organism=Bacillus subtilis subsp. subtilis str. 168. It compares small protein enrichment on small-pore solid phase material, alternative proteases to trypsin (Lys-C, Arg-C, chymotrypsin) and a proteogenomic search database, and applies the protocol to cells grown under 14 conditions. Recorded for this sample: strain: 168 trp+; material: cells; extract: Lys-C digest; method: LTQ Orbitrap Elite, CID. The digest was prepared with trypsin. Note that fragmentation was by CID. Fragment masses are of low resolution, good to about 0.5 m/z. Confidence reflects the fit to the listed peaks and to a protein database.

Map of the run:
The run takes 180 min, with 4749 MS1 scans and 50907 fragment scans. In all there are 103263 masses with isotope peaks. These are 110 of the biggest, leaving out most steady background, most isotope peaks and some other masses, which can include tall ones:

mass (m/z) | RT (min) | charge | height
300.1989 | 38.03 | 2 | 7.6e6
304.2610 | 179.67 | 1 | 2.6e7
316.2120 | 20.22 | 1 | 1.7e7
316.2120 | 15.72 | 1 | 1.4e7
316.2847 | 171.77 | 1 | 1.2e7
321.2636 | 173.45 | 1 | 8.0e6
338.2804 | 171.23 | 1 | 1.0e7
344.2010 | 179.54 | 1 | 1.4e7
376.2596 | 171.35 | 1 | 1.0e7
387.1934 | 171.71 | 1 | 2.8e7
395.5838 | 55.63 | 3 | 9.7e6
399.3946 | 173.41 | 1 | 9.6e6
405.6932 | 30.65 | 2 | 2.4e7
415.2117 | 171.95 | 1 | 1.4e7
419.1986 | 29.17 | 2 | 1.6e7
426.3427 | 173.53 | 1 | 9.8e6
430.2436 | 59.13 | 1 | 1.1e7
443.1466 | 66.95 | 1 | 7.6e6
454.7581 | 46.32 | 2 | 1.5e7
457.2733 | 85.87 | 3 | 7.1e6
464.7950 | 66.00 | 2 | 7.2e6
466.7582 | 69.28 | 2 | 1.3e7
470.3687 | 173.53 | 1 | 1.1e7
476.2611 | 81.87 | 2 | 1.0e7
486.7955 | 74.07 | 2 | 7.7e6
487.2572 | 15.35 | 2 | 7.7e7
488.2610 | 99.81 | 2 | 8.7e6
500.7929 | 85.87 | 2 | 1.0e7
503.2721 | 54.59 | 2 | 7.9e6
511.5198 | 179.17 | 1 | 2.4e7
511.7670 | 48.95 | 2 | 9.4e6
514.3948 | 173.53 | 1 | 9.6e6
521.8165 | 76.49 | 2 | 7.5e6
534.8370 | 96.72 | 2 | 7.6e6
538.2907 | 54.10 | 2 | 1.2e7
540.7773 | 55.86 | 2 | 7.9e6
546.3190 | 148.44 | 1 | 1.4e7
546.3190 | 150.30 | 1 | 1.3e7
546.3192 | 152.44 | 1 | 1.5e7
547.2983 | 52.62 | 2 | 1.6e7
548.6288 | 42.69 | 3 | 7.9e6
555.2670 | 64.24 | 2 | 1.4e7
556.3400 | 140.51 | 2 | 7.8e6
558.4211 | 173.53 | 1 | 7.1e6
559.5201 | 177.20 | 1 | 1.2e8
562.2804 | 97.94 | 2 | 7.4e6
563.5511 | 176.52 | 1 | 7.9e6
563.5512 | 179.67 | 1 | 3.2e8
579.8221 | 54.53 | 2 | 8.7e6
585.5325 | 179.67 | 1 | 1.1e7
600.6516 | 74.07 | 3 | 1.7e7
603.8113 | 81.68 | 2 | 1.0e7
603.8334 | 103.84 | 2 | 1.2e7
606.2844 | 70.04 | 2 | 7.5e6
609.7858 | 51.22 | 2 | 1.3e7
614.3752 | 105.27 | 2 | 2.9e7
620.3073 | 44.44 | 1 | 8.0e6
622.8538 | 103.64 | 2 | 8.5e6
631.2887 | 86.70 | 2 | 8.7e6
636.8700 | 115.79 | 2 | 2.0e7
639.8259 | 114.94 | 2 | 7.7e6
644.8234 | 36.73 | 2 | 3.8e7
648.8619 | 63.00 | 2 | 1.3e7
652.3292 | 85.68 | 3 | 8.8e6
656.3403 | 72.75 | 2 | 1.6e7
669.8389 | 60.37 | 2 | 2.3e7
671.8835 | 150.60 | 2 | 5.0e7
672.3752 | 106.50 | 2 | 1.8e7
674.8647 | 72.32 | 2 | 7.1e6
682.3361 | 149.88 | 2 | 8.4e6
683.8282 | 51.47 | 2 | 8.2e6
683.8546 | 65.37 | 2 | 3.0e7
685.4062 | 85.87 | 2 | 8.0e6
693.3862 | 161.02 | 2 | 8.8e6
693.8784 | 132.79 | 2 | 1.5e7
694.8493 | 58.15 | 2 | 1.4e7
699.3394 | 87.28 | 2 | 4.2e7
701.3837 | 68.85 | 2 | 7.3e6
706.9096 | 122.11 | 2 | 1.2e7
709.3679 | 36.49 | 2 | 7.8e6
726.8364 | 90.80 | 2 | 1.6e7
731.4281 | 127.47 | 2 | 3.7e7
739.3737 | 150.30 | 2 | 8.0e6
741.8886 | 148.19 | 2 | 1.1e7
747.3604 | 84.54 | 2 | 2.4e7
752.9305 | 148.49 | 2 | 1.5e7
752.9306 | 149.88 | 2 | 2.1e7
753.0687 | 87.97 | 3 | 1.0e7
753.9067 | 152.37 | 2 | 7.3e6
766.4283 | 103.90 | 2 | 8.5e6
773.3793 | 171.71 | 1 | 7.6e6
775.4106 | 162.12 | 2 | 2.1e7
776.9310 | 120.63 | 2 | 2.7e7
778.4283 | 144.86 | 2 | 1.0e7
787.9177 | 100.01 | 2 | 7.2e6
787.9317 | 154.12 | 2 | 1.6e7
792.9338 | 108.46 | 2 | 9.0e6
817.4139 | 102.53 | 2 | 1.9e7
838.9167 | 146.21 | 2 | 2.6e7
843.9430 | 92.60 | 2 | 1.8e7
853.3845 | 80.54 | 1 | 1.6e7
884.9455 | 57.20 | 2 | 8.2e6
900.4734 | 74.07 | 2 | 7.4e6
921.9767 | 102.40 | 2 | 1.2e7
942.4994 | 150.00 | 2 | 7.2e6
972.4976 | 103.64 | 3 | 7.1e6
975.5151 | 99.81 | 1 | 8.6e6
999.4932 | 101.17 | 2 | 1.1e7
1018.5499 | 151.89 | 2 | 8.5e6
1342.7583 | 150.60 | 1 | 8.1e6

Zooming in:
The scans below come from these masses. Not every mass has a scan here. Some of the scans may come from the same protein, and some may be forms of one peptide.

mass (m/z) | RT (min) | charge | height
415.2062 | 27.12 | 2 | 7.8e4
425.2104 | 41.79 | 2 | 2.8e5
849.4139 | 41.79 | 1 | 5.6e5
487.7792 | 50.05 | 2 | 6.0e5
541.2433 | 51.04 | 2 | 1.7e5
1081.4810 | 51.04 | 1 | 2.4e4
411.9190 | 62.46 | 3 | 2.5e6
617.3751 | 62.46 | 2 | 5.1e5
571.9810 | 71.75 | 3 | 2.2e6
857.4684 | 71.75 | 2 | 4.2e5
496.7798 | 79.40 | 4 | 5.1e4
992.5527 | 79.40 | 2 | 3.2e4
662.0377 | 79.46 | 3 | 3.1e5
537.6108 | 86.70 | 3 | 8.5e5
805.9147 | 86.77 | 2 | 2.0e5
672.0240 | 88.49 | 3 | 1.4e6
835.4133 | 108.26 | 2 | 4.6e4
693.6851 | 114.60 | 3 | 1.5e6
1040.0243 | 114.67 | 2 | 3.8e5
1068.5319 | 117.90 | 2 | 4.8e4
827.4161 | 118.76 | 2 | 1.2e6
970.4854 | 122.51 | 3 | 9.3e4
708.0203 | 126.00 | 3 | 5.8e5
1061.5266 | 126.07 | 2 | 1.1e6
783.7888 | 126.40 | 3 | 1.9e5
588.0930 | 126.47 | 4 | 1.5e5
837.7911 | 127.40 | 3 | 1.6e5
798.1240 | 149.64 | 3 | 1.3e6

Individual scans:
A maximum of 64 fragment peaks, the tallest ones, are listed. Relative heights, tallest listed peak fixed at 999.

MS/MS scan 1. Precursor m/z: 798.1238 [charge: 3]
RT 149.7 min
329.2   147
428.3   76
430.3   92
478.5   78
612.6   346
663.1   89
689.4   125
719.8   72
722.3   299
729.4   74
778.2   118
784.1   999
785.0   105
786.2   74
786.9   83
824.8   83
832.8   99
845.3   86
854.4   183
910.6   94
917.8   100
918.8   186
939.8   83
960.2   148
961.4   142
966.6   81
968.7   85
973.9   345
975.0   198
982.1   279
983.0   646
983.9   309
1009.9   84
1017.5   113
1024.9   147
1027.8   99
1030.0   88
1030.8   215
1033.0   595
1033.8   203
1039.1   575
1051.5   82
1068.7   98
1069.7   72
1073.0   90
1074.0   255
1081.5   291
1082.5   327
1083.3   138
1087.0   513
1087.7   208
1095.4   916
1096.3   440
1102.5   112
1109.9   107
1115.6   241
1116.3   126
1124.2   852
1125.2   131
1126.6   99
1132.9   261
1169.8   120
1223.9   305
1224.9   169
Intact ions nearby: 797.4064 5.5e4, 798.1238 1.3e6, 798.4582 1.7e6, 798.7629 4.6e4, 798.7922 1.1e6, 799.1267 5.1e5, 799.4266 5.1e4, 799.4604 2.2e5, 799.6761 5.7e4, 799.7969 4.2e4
Peptide: (carb)-GEVVEELRLTPVAARLGELLGK
Match probability: 85%
Alternatives: none
From: Phosphoglycerate kinase (pgk, P40924)
Peak annotations:
b3: 329.2
b4: 428.3
y4: 430.3
b8++: 478.5
y12++: 612.6
y13++: 663.1
y14++: 719.8
y7: 729.4
b15++: 832.8
y16++: 854.4
b17++: 917.8
y17++: 918.8
b18++: 982.1
y18++: 983.0
y10: 1027.8
y19++: 1033.0
b9-NH3: 1051.5
b9: 1068.7
b9 13C: 1069.7
y20++: 1082.5
b20++: 1095.4
y11: 1126.6
b10: 1169.8
y12: 1223.9
y12 13C: 1224.9

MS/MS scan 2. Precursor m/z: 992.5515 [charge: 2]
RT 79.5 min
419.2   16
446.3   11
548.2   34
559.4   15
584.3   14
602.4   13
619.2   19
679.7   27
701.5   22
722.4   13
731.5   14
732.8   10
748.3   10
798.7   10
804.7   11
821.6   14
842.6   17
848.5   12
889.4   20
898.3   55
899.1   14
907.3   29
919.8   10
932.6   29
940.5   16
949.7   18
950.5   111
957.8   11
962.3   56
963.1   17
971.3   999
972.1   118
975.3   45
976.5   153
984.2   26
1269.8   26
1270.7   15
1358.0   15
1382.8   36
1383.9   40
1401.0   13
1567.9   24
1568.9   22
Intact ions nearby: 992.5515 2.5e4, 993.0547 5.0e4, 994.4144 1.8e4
Peptide: AVSNPDRPFTAIIGGAKVK(carb)
Match probability: 25%
Alternatives: AVSNPDRPFTAIIGGAK(carb)VK, probability 10%
The fragments leave the site open.
From: Phosphoglycerate kinase (pgk, P40924), if the peptide is right
Peak annotations for the first candidate:
y6: 602.4
b12: 1269.8
b12 13C: 1270.7
y13-NH3: 1383.9
b16: 1567.9
b16 13C: 1568.9

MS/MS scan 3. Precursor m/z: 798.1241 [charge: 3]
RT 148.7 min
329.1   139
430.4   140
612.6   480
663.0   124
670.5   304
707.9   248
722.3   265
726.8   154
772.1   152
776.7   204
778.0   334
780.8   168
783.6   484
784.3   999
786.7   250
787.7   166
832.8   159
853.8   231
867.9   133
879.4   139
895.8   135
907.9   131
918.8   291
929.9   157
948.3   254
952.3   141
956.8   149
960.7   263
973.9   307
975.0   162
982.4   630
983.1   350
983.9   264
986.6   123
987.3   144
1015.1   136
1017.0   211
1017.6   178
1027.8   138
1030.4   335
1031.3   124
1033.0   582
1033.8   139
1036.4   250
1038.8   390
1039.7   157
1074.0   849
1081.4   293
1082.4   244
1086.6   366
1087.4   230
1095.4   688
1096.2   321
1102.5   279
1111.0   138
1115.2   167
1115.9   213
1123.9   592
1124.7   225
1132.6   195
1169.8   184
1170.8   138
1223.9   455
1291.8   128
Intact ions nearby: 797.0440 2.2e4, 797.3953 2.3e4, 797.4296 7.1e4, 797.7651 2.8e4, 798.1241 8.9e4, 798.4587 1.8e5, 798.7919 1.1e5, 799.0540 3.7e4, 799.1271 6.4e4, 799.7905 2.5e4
The same precursor as scan 1. The peaks in common include scan 1's y4, y10, y12, y12++, y13++, y17++, y18++ and y19++.
Peptide: (carb)-GEVVEELRLTPVAARLGELLGK
Match probability: 80%
Alternatives: none
From: Phosphoglycerate kinase (pgk, P40924), if the peptide is right
Peak annotations:
b3: 329.1
y4: 430.4
y12++: 612.6
y13++: 663.0
b15++: 832.8
y17++: 918.8
y9: 956.8
b18++: 982.4
y18++: 983.1
y10: 1027.8
y19++: 1033.0
b19++: 1038.8
b20++: 1095.4
b21++: 1123.9
b10: 1169.8
b10 13C: 1170.8
y12: 1223.9

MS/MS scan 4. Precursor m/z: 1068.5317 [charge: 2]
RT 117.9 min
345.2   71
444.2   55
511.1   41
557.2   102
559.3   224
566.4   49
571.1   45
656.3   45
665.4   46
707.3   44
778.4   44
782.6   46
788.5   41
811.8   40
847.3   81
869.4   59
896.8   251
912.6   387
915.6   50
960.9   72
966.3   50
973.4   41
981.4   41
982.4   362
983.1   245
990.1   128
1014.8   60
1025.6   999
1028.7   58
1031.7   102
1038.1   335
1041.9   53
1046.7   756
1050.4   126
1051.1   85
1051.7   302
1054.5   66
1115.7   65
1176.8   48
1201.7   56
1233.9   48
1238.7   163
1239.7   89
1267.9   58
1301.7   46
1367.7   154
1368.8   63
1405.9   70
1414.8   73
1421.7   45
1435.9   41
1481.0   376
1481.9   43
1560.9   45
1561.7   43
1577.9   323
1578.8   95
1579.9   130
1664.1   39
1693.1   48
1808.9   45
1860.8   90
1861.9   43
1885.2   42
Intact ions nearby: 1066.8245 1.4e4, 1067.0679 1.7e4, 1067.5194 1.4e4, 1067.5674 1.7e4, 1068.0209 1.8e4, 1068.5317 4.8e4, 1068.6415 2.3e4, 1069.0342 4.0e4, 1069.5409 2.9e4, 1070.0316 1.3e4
Peptide: (cam)-DGDVLVLENVRFYPGEEK
Match probability: 70%
Alternatives: D(cam)GDVLVLENVRFYPGEEK, probability 5%
The fragments leave the site open.
From: Phosphoglycerate kinase (pgk, P40924), if the peptide is right
Peak annotations for the first candidate:
b3: 345.2
b5: 557.2
y5: 559.3
b6: 656.3
y14++: 847.3
y7: 869.4
y15++: 896.8
y17++: 982.4
y8: 1025.6
y10: 1238.7
y10 13C: 1239.7
b11: 1267.9
y11: 1367.7
y11 13C: 1368.8
b12: 1414.8
y12: 1481.0
y12 13C: 1481.9
b13-NH3: 1560.9
b13: 1577.9
b13 13C: 1578.8
y13: 1579.9
y14: 1693.1
b16: 1860.8
b16 13C: 1861.9

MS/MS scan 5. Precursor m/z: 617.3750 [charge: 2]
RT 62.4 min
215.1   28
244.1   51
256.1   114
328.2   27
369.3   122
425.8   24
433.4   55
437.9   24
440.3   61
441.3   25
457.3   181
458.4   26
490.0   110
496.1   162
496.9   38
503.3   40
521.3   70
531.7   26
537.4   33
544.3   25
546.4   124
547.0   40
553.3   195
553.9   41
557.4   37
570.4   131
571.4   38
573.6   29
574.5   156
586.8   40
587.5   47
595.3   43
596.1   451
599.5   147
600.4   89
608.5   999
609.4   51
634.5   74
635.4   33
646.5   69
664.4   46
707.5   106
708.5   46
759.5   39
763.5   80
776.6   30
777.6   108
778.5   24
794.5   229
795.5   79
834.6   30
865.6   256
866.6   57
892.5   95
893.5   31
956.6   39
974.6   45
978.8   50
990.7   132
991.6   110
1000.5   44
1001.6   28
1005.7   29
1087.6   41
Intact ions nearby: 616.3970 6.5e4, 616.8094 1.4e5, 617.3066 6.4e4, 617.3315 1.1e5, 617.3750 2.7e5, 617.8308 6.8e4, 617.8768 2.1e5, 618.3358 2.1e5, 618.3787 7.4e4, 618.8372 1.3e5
Peptide: (carb)-VLLASHLGRPK
Match probability: 90%
Alternatives: none
From: Phosphoglycerate kinase (pgk, P40924)
Peak annotations:
y2: 244.1
b2: 256.1
b3: 369.3
y8++: 433.4
y4: 457.3
y4 13C: 458.4
y9++: 490.0
b9++: 496.1
y10++: 546.4
y5: 570.4
y5 13C: 571.4
p-H2O++: 608.5
b6-H2O: 646.5
b6: 664.4
y6: 707.5
y6 13C: 708.5
b7-H2O: 759.5
y7-H2O: 776.6
b7: 777.6
b7 13C: 778.5
y7: 794.5
y7 13C: 795.5
b8: 834.6
y8: 865.6
y8 13C: 866.6
y9: 978.8
b9: 990.7

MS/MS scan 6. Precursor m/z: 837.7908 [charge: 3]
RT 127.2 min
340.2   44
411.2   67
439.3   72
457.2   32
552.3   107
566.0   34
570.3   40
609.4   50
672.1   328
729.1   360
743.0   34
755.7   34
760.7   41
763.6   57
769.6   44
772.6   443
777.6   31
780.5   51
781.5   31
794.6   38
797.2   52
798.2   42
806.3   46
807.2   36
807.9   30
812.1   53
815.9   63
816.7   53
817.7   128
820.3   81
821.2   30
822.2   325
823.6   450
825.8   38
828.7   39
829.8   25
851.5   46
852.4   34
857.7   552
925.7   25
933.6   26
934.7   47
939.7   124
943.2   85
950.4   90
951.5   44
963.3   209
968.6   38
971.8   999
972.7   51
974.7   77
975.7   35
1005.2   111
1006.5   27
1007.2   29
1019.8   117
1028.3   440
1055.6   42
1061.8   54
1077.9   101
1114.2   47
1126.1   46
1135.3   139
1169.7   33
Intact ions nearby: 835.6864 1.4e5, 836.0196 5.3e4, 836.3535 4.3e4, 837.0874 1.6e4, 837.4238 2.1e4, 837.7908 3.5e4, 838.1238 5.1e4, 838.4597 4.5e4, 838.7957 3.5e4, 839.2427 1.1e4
Peptide: ELDVLGK(carb)AVSNPDRPFTAIIGGAK
Match probability: 90%
Alternatives: none
From: Phosphoglycerate kinase (pgk, P40924)
Peak annotations:
b3-H2O: 340.2
b4: 457.2
b5-H2O: 552.3
b5: 570.3
b6-H2O: 609.4
y13++: 672.1
y14++: 729.1
b14++: 769.6
y15++: 772.6
b15++: 817.7
y16++: 822.2
b8-H2O: 851.5
y17++: 857.7
y18++: 943.2
b9-H2O: 950.4
y19++: 971.8
y10: 974.7
y10 13C: 975.7
y20++: 1028.3
b10: 1055.6
y21++: 1077.9
y22++: 1135.3
b11: 1169.7

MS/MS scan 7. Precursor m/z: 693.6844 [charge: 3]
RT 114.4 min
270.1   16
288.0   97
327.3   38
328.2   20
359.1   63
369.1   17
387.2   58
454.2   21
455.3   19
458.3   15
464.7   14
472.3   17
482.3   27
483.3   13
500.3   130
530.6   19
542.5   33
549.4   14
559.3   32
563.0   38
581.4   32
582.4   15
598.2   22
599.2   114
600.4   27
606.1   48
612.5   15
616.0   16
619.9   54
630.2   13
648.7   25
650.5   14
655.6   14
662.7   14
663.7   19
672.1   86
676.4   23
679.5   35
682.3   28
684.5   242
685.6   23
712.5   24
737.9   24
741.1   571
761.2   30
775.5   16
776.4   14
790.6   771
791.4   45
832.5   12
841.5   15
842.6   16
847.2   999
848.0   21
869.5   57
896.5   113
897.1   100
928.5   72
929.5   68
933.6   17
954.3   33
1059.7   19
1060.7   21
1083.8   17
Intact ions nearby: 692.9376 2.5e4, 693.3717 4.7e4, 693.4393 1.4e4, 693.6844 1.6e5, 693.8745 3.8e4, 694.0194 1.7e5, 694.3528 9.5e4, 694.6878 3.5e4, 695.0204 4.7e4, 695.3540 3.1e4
Peptide: DGDVLVLENVRFYPGEEK
Match probability: 99%
Alternatives: none
From: Phosphoglycerate kinase (pgk, P40924)
Peak annotations:
b3: 288.0
b5-H2O: 482.3
b5: 500.3
y5: 559.3
y9++: 563.0
b6-H2O: 581.4
b6-H2O 13C: 582.4
b6: 599.2
b6 13C: 600.4
y10++: 619.9
b12++: 679.5
y11++: 684.5
b7: 712.5
y12++: 741.1
y13++: 790.6
y14++: 847.2
y7: 869.5
y15++: 896.5

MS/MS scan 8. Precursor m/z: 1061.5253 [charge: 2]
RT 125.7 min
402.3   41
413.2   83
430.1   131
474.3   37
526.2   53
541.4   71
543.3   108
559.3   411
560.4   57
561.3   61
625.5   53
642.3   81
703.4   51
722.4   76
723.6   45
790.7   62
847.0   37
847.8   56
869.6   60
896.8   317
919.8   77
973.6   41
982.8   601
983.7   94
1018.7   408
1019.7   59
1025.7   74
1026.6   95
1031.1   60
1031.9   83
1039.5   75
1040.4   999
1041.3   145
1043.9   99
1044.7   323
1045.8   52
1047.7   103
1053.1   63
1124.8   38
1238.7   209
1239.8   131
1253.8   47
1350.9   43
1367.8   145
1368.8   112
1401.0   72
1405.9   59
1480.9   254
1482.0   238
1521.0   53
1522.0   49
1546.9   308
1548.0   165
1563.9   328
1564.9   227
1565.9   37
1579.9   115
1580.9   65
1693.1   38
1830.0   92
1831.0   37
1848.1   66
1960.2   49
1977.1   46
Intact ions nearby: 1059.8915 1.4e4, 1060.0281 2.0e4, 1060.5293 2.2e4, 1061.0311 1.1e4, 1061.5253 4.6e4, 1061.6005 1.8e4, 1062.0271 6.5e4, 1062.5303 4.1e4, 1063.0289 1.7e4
Against scan 7, the neutral mass is about 43.00 Da heavier. The peaks in common include that scan's y5, y7, y13++, y14++ and y15++. Shifted by that mass: scan 7's b5 to 543.3, b6 to 642.3.
Peptide: (carb)-DGDVLVLENVRFYPGEEK
Match probability: 85%
Alternatives: none
From: Phosphoglycerate kinase (pgk, P40924)
Peak annotations:
a4: 402.3
b4-NH3: 413.2
b4: 430.1
y5-H2O: 541.4
b5: 543.3
y5: 559.3
y5 13C: 560.4
b6: 642.3
y6: 722.4
y6 13C: 723.6
y13++: 790.7
y14++: 847.0
y7: 869.6
y15++: 896.8
y17-H2O++: 973.6
y17++: 982.8
y8: 1025.7
y9: 1124.8
y10: 1238.7
y10 13C: 1239.8
b11: 1253.8
y11: 1367.8
y11 13C: 1368.8
b12: 1401.0
y12: 1480.9
y12 13C: 1482.0
b13-NH3: 1546.9
b13-NH3 13C: 1548.0
b13: 1563.9
b13 13C: 1564.9
y13: 1579.9
y13 13C: 1580.9
y14: 1693.1
b16-NH3: 1830.0
b16-NH3 13C: 1831.0

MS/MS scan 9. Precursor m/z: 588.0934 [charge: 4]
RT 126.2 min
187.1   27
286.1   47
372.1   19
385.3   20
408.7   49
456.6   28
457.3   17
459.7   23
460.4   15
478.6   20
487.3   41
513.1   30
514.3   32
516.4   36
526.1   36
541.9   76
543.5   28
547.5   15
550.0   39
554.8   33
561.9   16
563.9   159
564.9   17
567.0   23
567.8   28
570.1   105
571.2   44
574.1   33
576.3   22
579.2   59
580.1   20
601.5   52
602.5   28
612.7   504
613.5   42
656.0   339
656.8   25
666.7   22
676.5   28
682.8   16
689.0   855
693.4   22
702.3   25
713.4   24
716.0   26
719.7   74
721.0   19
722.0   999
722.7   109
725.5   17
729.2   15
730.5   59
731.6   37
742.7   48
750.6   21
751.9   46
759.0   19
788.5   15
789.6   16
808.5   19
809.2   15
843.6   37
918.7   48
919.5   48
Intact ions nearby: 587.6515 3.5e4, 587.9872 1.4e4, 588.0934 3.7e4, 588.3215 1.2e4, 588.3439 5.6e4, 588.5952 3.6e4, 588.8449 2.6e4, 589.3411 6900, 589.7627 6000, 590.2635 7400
Peptide: GEVVEELRLTPVAARLGELLGK
Match probability: 99%
Alternatives: none
From: Phosphoglycerate kinase (pgk, P40924)
Peak annotations:
b3: 286.1
y11++ or b10++: 563.9
y16+++: 570.1
y12++ or b11++: 612.7
y18+++: 656.0
y19+++: 689.0
y20+++: 722.0
y17++: 918.7

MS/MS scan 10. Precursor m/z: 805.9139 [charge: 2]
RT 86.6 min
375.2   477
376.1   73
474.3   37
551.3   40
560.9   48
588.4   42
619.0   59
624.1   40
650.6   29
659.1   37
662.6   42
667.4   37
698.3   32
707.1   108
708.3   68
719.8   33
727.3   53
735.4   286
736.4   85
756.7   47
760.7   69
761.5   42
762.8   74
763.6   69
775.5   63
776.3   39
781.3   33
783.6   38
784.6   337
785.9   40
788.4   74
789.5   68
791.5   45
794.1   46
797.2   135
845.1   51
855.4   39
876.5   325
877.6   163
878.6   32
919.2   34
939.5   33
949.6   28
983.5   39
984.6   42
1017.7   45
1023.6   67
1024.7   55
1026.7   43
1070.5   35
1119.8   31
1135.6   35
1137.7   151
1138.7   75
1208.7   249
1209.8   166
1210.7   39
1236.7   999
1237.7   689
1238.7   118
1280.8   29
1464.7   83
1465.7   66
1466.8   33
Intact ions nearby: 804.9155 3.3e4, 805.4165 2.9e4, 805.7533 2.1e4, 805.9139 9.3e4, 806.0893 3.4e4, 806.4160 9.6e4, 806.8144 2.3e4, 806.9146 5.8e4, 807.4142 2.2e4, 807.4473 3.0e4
Peptide: VVFC(cam)RVDFNVPMK
Match probability: 99%
Alternatives: none
From: Phosphoglycerate kinase (pgk, P40924)
Peak annotations:
y3: 375.2
y3 13C: 376.1
y4: 474.3
y5: 588.4
y11++: 707.1
y6: 735.4
y6 13C: 736.4
b6: 761.5
p-H2O++: 797.2
b7: 876.5
b7 13C: 877.6
y8: 949.6
b8: 1023.6
b8 13C: 1024.7
b9: 1137.7
b9 13C: 1138.7
a10: 1208.7
b10: 1236.7
b10 13C: 1237.7
b12: 1464.7
b12 13C: 1465.7

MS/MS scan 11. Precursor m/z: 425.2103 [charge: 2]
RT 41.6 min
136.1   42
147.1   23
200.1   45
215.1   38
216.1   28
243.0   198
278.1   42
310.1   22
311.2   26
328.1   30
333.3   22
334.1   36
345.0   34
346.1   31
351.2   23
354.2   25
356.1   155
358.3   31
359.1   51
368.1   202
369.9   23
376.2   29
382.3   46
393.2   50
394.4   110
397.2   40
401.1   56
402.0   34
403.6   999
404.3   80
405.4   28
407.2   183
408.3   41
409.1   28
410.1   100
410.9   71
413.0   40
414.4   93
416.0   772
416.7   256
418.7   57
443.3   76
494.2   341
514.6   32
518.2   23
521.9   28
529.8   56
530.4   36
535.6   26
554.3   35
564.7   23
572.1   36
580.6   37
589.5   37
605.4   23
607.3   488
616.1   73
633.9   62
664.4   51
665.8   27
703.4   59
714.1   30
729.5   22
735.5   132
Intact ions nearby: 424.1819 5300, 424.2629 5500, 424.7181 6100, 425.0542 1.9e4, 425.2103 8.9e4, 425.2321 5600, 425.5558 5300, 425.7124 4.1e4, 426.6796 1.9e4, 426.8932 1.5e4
Peptide: (carb)-AQISEMK
Match probability: 90%
Alternatives: none
From: Phosphoglycerate kinase (pgk, P40924)
Peak annotations:
y1: 147.1
a2: 215.1
b2: 243.0
y2: 278.1
a3: 328.1
b3: 356.1
y6++: 368.1
y3: 407.2
y3 13C: 408.3
p-H2O++: 416.0
b4: 443.3
y4: 494.2
b5-H2O: 554.3
y5: 607.3
b6: 703.4
y6: 735.5

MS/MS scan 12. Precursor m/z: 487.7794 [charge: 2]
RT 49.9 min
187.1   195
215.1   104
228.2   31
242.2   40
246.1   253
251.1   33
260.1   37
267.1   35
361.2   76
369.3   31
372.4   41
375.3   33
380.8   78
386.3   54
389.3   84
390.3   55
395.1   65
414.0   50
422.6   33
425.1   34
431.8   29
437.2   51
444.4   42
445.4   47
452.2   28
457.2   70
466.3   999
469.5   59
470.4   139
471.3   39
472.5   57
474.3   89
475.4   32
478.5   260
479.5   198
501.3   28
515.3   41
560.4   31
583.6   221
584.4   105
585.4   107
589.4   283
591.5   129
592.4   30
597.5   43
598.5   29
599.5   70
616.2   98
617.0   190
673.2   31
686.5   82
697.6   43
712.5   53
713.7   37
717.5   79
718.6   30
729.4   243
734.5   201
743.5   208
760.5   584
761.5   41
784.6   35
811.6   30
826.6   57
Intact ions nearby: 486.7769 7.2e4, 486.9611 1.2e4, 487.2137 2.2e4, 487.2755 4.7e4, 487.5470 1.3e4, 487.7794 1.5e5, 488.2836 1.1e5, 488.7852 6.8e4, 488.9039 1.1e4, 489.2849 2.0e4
Peptide: TLK(carb)DIDVK
Match probability: 90%
Alternatives: none
From: Phosphoglycerate kinase (pgk, P40924)
Peak annotations:
a2: 187.1
b2: 215.1
y2-H2O: 228.2
y2: 246.1
y3: 361.2
b3-NH3: 369.3
b3: 386.3
y4-NH3: 457.2
y4: 474.3
y4 13C: 475.4
b4: 501.3
y5: 589.4
b6: 729.4
y6-NH3: 743.5
y6: 760.5
y6 13C: 761.5

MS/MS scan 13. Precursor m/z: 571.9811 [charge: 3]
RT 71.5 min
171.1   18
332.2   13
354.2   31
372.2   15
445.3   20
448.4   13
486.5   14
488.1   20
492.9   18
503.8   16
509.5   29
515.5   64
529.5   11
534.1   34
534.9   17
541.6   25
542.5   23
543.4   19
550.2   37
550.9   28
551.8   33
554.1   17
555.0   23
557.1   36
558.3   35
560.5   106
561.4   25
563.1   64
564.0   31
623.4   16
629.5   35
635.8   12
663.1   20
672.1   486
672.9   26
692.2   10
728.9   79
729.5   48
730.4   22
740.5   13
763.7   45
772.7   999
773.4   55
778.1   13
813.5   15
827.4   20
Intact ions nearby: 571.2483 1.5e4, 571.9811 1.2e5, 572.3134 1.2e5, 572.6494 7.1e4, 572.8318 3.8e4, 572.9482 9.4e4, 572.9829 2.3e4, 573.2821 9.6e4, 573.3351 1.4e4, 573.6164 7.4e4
Compared with scan 6, the neutral mass is about 797.43 Da lighter. The peaks in common include scan 6's y13++, y14++ and y15++.
Peptide: AVSNPDRPFTAIIGGAK
Match probability: 99%
Alternatives: none
From: Phosphoglycerate kinase (pgk, P40924)
Peak annotations:
b4-H2O: 354.2
y7: 629.5
y13++: 672.1
y14++: 728.9
y15++: 772.7

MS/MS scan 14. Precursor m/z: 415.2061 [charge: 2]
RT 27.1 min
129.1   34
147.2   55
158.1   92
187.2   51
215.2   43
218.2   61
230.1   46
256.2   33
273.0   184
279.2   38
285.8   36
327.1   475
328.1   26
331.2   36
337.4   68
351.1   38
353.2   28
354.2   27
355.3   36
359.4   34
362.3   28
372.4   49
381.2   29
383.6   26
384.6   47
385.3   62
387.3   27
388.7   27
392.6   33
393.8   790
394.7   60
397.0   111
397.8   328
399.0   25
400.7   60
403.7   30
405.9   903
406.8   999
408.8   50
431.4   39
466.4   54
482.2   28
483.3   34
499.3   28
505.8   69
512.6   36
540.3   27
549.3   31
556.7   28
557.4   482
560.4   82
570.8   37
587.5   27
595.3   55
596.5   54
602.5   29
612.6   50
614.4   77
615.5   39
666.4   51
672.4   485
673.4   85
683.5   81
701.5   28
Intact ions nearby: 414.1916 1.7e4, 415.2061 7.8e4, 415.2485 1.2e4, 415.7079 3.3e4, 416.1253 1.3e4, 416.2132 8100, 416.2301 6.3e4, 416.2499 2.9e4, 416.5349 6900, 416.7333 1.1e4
Peptide: (carb)-NDPELAK
Match probability: 55%
Alternatives: none
From: Phosphoglycerate kinase (pgk, P40924), if the peptide is right
Peak annotations:
y1-H2O: 129.1
y1: 147.2
b1: 158.1
y2: 218.2
b2-NH3: 256.2
b2: 273.0
b3-NH3: 353.2
p-H2O++: 405.9
b4-NH3: 482.2
b4: 499.3
y5: 557.4
b5-NH3: 595.3
b6-NH3: 666.4
y6: 672.4
y6 13C: 673.4
b6: 683.5

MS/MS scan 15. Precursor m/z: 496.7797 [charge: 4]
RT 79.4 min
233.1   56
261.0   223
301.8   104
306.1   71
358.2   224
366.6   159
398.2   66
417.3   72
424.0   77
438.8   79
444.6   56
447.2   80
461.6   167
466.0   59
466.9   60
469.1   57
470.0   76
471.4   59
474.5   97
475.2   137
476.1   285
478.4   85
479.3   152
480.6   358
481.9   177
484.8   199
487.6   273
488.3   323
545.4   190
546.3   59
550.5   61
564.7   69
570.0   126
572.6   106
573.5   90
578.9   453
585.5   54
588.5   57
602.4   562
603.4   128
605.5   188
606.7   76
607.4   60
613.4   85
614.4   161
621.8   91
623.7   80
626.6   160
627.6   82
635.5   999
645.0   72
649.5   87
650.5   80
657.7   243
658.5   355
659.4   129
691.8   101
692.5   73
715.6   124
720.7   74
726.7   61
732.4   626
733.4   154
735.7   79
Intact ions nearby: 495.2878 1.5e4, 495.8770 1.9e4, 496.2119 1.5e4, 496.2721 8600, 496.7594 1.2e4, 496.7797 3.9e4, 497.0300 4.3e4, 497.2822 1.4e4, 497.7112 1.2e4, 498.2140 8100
Peptide: AVSNPDRPFTAIIGGAK(carb)VK
Match probability: 85%
Alternatives: AVSNPDRPFTAIIGGAKVK(carb), probability 5%
The fragments leave the site open.
From: Phosphoglycerate kinase (pgk, P40924)
Peak annotations for the first candidate:
y3: 417.3
b5: 469.1
y4: 488.3
y5: 545.4
y5 13C: 546.3
b11++: 578.9
y6: 602.4
y6 13C: 603.4
b12++: 635.5
y7: 715.6

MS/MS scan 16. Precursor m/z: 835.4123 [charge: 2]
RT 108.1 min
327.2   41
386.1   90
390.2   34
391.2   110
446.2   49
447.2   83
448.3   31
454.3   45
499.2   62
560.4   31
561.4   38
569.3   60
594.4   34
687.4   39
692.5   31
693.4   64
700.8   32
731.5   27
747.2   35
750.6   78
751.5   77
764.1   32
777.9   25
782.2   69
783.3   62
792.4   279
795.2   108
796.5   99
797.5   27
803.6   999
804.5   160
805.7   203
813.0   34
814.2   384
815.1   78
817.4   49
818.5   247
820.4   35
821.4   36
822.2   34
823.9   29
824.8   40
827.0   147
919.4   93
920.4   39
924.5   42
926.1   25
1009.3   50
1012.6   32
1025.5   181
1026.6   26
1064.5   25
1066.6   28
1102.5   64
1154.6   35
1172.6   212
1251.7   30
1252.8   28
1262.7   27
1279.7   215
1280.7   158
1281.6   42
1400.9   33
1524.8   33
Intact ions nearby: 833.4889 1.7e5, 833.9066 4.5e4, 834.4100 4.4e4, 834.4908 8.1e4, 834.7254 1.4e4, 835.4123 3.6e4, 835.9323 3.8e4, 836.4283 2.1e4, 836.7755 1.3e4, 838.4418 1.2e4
Peptide: (carb)-VVFC(cam)RVDFNVPM(ox)K
Match probability: 40%
Alternatives: none
From: Phosphoglycerate kinase (pgk, P40924), if the peptide is right
Peak annotations:
y3: 391.2
y9++: 561.4
b5-H2O: 687.4
b7: 919.4
b7 13C: 920.4
b8: 1066.6
a10: 1251.7
b10-NH3: 1262.7
b10: 1279.7
b10 13C: 1280.7

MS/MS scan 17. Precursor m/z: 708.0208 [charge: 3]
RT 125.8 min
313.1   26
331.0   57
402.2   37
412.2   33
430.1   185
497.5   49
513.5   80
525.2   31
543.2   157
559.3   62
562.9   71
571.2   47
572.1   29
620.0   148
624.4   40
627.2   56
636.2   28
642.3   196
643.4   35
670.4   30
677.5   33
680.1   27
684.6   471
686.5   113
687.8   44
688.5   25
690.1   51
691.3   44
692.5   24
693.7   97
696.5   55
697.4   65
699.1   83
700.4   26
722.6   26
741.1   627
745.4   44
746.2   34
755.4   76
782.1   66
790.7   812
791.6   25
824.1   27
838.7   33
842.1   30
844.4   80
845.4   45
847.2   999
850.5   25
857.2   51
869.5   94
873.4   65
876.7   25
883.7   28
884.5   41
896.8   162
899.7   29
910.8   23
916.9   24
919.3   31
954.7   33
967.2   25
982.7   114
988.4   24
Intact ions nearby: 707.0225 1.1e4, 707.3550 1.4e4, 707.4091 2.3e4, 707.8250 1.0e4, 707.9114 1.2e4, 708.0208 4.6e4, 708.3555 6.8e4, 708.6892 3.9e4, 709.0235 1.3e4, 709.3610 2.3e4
Same neutral mass as scan 8, at another charge and at about the same time. Recurring here: scan 8's b5, b6, y5, y7, y13++, y14++, y15++ and y17++.
Peptide: (carb)-DGDVLVLENVRFYPGEEK
Match probability: 85%
Alternatives: none
From: Phosphoglycerate kinase (pgk, P40924)
Peak annotations:
b3: 331.0
b4: 430.1
y8++: 513.5
b5-H2O: 525.2
b5: 543.2
y5: 559.3
y9++: 562.9
y10++: 620.0
b6: 642.3
b6 13C: 643.4
y11++: 684.6
y12++: 741.1
b7: 755.4
y13++: 790.7
y14++: 847.2
y7: 869.5
b8: 884.5
y15++: 896.8
y17++: 982.7
b17++: 988.4

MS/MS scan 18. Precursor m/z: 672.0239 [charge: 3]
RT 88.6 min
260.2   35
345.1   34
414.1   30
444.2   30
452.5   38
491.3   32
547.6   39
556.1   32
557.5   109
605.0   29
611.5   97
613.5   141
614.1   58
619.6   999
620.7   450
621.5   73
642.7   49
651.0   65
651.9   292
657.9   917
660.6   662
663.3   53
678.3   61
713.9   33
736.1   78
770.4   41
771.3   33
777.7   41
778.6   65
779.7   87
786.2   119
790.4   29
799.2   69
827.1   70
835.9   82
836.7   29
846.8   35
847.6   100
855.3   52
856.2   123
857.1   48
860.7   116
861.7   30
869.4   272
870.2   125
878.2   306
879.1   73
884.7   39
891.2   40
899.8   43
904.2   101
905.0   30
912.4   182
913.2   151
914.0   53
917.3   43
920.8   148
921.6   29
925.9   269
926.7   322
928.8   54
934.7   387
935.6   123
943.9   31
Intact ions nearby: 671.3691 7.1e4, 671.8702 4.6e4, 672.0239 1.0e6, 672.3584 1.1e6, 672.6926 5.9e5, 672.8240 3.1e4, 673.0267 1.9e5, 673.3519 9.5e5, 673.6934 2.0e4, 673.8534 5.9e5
Peptide: (carb)-DGEVTDDTRIRAALPTIK
Match probability: 80%
Alternatives: none
From: Phosphoglycerate kinase (pgk, P40924), if the peptide is right
Peak annotations:
y2: 260.2
b3: 345.1
b4: 444.2
y15+++: 557.5
y11-H2O++: 611.5
y17+++: 619.6
y14++: 786.2
y15++: 835.9
y8: 869.4
b16++: 878.2
b17-NH3++ or b17-H2O++: 925.9
b17++: 934.7

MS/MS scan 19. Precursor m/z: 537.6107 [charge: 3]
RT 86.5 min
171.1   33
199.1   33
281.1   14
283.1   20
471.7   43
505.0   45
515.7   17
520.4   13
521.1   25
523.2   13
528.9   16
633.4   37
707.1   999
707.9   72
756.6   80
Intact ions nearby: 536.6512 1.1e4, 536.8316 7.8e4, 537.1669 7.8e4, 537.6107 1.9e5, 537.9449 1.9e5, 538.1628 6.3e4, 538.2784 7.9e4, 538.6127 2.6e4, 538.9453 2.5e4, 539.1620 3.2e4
Peptide: VVFC(cam)RVDFNVPMK
Match probability: 90%
Alternatives: none
From: Phosphoglycerate kinase (pgk, P40924)
Peak annotations:
a2: 171.1
b2: 199.1
y11+++: 471.7
y10++: 633.4
y11++: 707.1
y12++: 756.6

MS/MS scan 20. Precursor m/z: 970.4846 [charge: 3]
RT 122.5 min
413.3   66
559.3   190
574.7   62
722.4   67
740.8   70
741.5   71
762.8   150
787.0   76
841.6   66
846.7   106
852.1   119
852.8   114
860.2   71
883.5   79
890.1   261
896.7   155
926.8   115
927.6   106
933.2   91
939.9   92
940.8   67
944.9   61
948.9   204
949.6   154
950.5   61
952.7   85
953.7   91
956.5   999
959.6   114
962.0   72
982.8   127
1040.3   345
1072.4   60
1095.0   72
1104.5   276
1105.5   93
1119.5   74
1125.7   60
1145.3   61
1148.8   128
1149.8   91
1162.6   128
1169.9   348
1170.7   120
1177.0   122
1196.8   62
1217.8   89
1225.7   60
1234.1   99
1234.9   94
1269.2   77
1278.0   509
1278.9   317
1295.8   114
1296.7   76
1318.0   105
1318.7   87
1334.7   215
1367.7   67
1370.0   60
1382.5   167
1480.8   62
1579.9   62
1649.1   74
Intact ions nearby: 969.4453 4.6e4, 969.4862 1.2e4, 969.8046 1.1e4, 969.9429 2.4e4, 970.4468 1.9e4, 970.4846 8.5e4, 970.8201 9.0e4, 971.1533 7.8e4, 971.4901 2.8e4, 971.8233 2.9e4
Relative to scan 17, the neutral mass is about 787.39 Da heavier. Shared peaks include scan 17's y5, y12++, y15++ and y17++. Moved by the same mass, divided by the ion's charge: scan 17's b4 to 1217.8 (b11 here), b17++ to 1382.5 (b24++ here).
Peptide: (carb)-AQISEMKDGDVLVLENVRFYPGEEK
Match probability: 80%
Alternatives: none
From: Phosphoglycerate kinase (pgk, P40924), if the peptide is right
Peak annotations:
y5: 559.3
y6: 722.4
y12++: 740.8
b14-H2O++: 762.8
y23+++: 890.1
y15++: 896.7
y17++: 982.8
y18++: 1040.3
y19++: 1104.5
y20++: 1169.9
b11: 1217.8
y21++: 1234.1
y22++: 1278.0
b23++: 1318.0
y11: 1367.7
b24++: 1382.5
y12: 1480.8
y13: 1579.9

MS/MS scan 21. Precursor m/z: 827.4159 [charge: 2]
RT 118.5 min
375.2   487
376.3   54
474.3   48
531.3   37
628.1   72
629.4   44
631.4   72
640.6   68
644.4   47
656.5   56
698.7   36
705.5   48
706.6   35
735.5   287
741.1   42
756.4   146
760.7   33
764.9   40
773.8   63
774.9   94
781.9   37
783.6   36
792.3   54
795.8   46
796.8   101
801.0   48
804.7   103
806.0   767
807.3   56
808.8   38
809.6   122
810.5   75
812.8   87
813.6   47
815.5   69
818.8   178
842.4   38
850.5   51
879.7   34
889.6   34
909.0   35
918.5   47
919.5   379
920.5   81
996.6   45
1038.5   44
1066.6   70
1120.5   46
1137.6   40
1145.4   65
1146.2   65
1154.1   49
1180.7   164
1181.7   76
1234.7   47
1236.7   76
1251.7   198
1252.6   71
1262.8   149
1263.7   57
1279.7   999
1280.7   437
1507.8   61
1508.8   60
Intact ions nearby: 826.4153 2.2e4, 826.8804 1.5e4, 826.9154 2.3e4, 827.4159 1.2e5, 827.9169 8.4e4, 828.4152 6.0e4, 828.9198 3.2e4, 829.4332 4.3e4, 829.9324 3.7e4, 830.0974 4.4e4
Against scan 10, the neutral mass is about 43.00 Da heavier. Recurring here: that scan's y3, y4 and y6. Shifted by that mass: that scan's b6 to 804.7, b7 to 919.5, b8 to 1066.6, b9 to 1180.7, b10 to 1279.7.
Peptide: (carb)-VVFC(cam)RVDFNVPMK
Match probability: 85%
Alternatives: none
From: Phosphoglycerate kinase (pgk, P40924)
Peak annotations:
y3: 375.2
y3 13C: 376.3
y4: 474.3
b4-H2O: 531.3
b5: 705.5
y6: 735.5
y12++: 756.4
b6: 804.7
p-H2O++: 818.8
y7: 850.5
b7: 919.5
b7 13C: 920.5
b8: 1066.6
b9: 1180.7
b9 13C: 1181.7
a10: 1251.7
b10-NH3: 1262.8
b10-NH3 13C: 1263.7
b10: 1279.7
b10 13C: 1280.7
b12: 1507.8
b12 13C: 1508.8

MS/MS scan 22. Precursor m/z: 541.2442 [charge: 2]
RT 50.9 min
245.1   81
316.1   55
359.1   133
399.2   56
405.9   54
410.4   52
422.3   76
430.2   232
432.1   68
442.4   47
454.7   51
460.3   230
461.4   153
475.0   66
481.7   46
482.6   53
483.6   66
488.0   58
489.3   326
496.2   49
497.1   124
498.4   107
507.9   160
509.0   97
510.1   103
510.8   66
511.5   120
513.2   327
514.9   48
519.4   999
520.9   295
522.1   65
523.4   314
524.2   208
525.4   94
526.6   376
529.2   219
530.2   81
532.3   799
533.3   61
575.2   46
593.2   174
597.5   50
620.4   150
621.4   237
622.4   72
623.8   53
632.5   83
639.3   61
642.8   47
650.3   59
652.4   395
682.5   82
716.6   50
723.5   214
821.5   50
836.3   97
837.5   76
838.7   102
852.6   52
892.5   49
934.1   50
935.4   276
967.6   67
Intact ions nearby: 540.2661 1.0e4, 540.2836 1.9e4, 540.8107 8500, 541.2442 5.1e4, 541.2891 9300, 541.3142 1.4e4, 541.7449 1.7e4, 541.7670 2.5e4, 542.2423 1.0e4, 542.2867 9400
Peptide: (carb)-ADEAYGDAVK
Match probability: 85%
Alternatives: none
From: Phosphoglycerate kinase (pgk, P40924)
Peak annotations:
y5++: 245.1
b3: 359.1
b4: 430.2
y5: 489.3
p-H2O++: 532.3
b5-H2O: 575.2
b5: 593.2
b6: 650.3
y6: 652.4
y7: 723.5
b8: 836.3
b9: 935.4
y9: 967.6

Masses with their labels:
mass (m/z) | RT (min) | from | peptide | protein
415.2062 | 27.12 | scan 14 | (carb)-NDPELAK (uncertain) | pgk, if the peptide is right
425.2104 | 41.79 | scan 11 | (carb)-AQISEMK | pgk
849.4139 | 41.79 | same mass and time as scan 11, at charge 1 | (carb)-AQISEMK | pgk
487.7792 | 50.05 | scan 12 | TLK(carb)DIDVK | pgk
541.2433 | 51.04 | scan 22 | (carb)-ADEAYGDAVK | pgk
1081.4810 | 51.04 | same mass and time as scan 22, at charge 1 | (carb)-ADEAYGDAVK | pgk
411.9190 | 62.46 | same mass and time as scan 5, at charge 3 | (carb)-VLLASHLGRPK | pgk
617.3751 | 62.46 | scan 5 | (carb)-VLLASHLGRPK | pgk
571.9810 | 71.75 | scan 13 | AVSNPDRPFTAIIGGAK | pgk
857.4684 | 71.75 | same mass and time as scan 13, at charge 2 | AVSNPDRPFTAIIGGAK | pgk
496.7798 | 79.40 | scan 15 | AVSNPDRPFTAIIGGAK(carb)VK (site uncertain) | pgk
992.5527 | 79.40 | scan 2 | AVSNPDRPFTAIIGGAKVK(carb) (only a guess) | pgk, if the peptide is right
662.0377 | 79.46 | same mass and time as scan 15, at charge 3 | AVSNPDRPFTAIIGGAK(carb)VK (site uncertain) | pgk
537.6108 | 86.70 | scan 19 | VVFC(cam)RVDFNVPMK | pgk
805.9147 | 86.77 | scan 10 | VVFC(cam)RVDFNVPMK | pgk
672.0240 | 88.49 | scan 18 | (carb)-DGEVTDDTRIRAALPTIK (uncertain) | pgk, if the peptide is right
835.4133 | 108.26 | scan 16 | (carb)-VVFC(cam)RVDFNVPM(ox)K (only a guess) | pgk, if the peptide is right
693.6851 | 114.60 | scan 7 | DGDVLVLENVRFYPGEEK | pgk
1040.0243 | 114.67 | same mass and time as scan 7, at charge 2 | DGDVLVLENVRFYPGEEK | pgk
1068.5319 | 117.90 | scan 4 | (cam)-DGDVLVLENVRFYPGEEK (uncertain) | pgk, if the peptide is right
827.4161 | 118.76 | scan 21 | (carb)-VVFC(cam)RVDFNVPMK | pgk
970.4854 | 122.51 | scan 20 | (carb)-AQISEMKDGDVLVLENVRFYPGEEK (uncertain) | pgk, if the peptide is right
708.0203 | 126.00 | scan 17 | (carb)-DGDVLVLENVRFYPGEEK | pgk
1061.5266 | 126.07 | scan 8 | (carb)-DGDVLVLENVRFYPGEEK | pgk
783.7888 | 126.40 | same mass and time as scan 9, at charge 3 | GEVVEELRLTPVAARLGELLGK | pgk
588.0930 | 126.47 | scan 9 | GEVVEELRLTPVAARLGELLGK | pgk
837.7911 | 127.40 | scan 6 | ELDVLGK(carb)AVSNPDRPFTAIIGGAK | pgk
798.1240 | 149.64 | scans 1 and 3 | (carb)-GEVVEELRLTPVAARLGELLGK | pgk

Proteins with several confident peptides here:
- Scans 1, 5, 6, 7, 8, 9, 10, 11, 12, 13, 15, 17, 19, 21 and 22: 10 peptides of Phosphoglycerate kinase (pgk, P40924). These scans cover residues 5-12, 15-27, 54-86, 91-125 and 174-199 of its 394 residues. Scans 2, 3, 4, 14, 16, 18 and 20 may belong here too.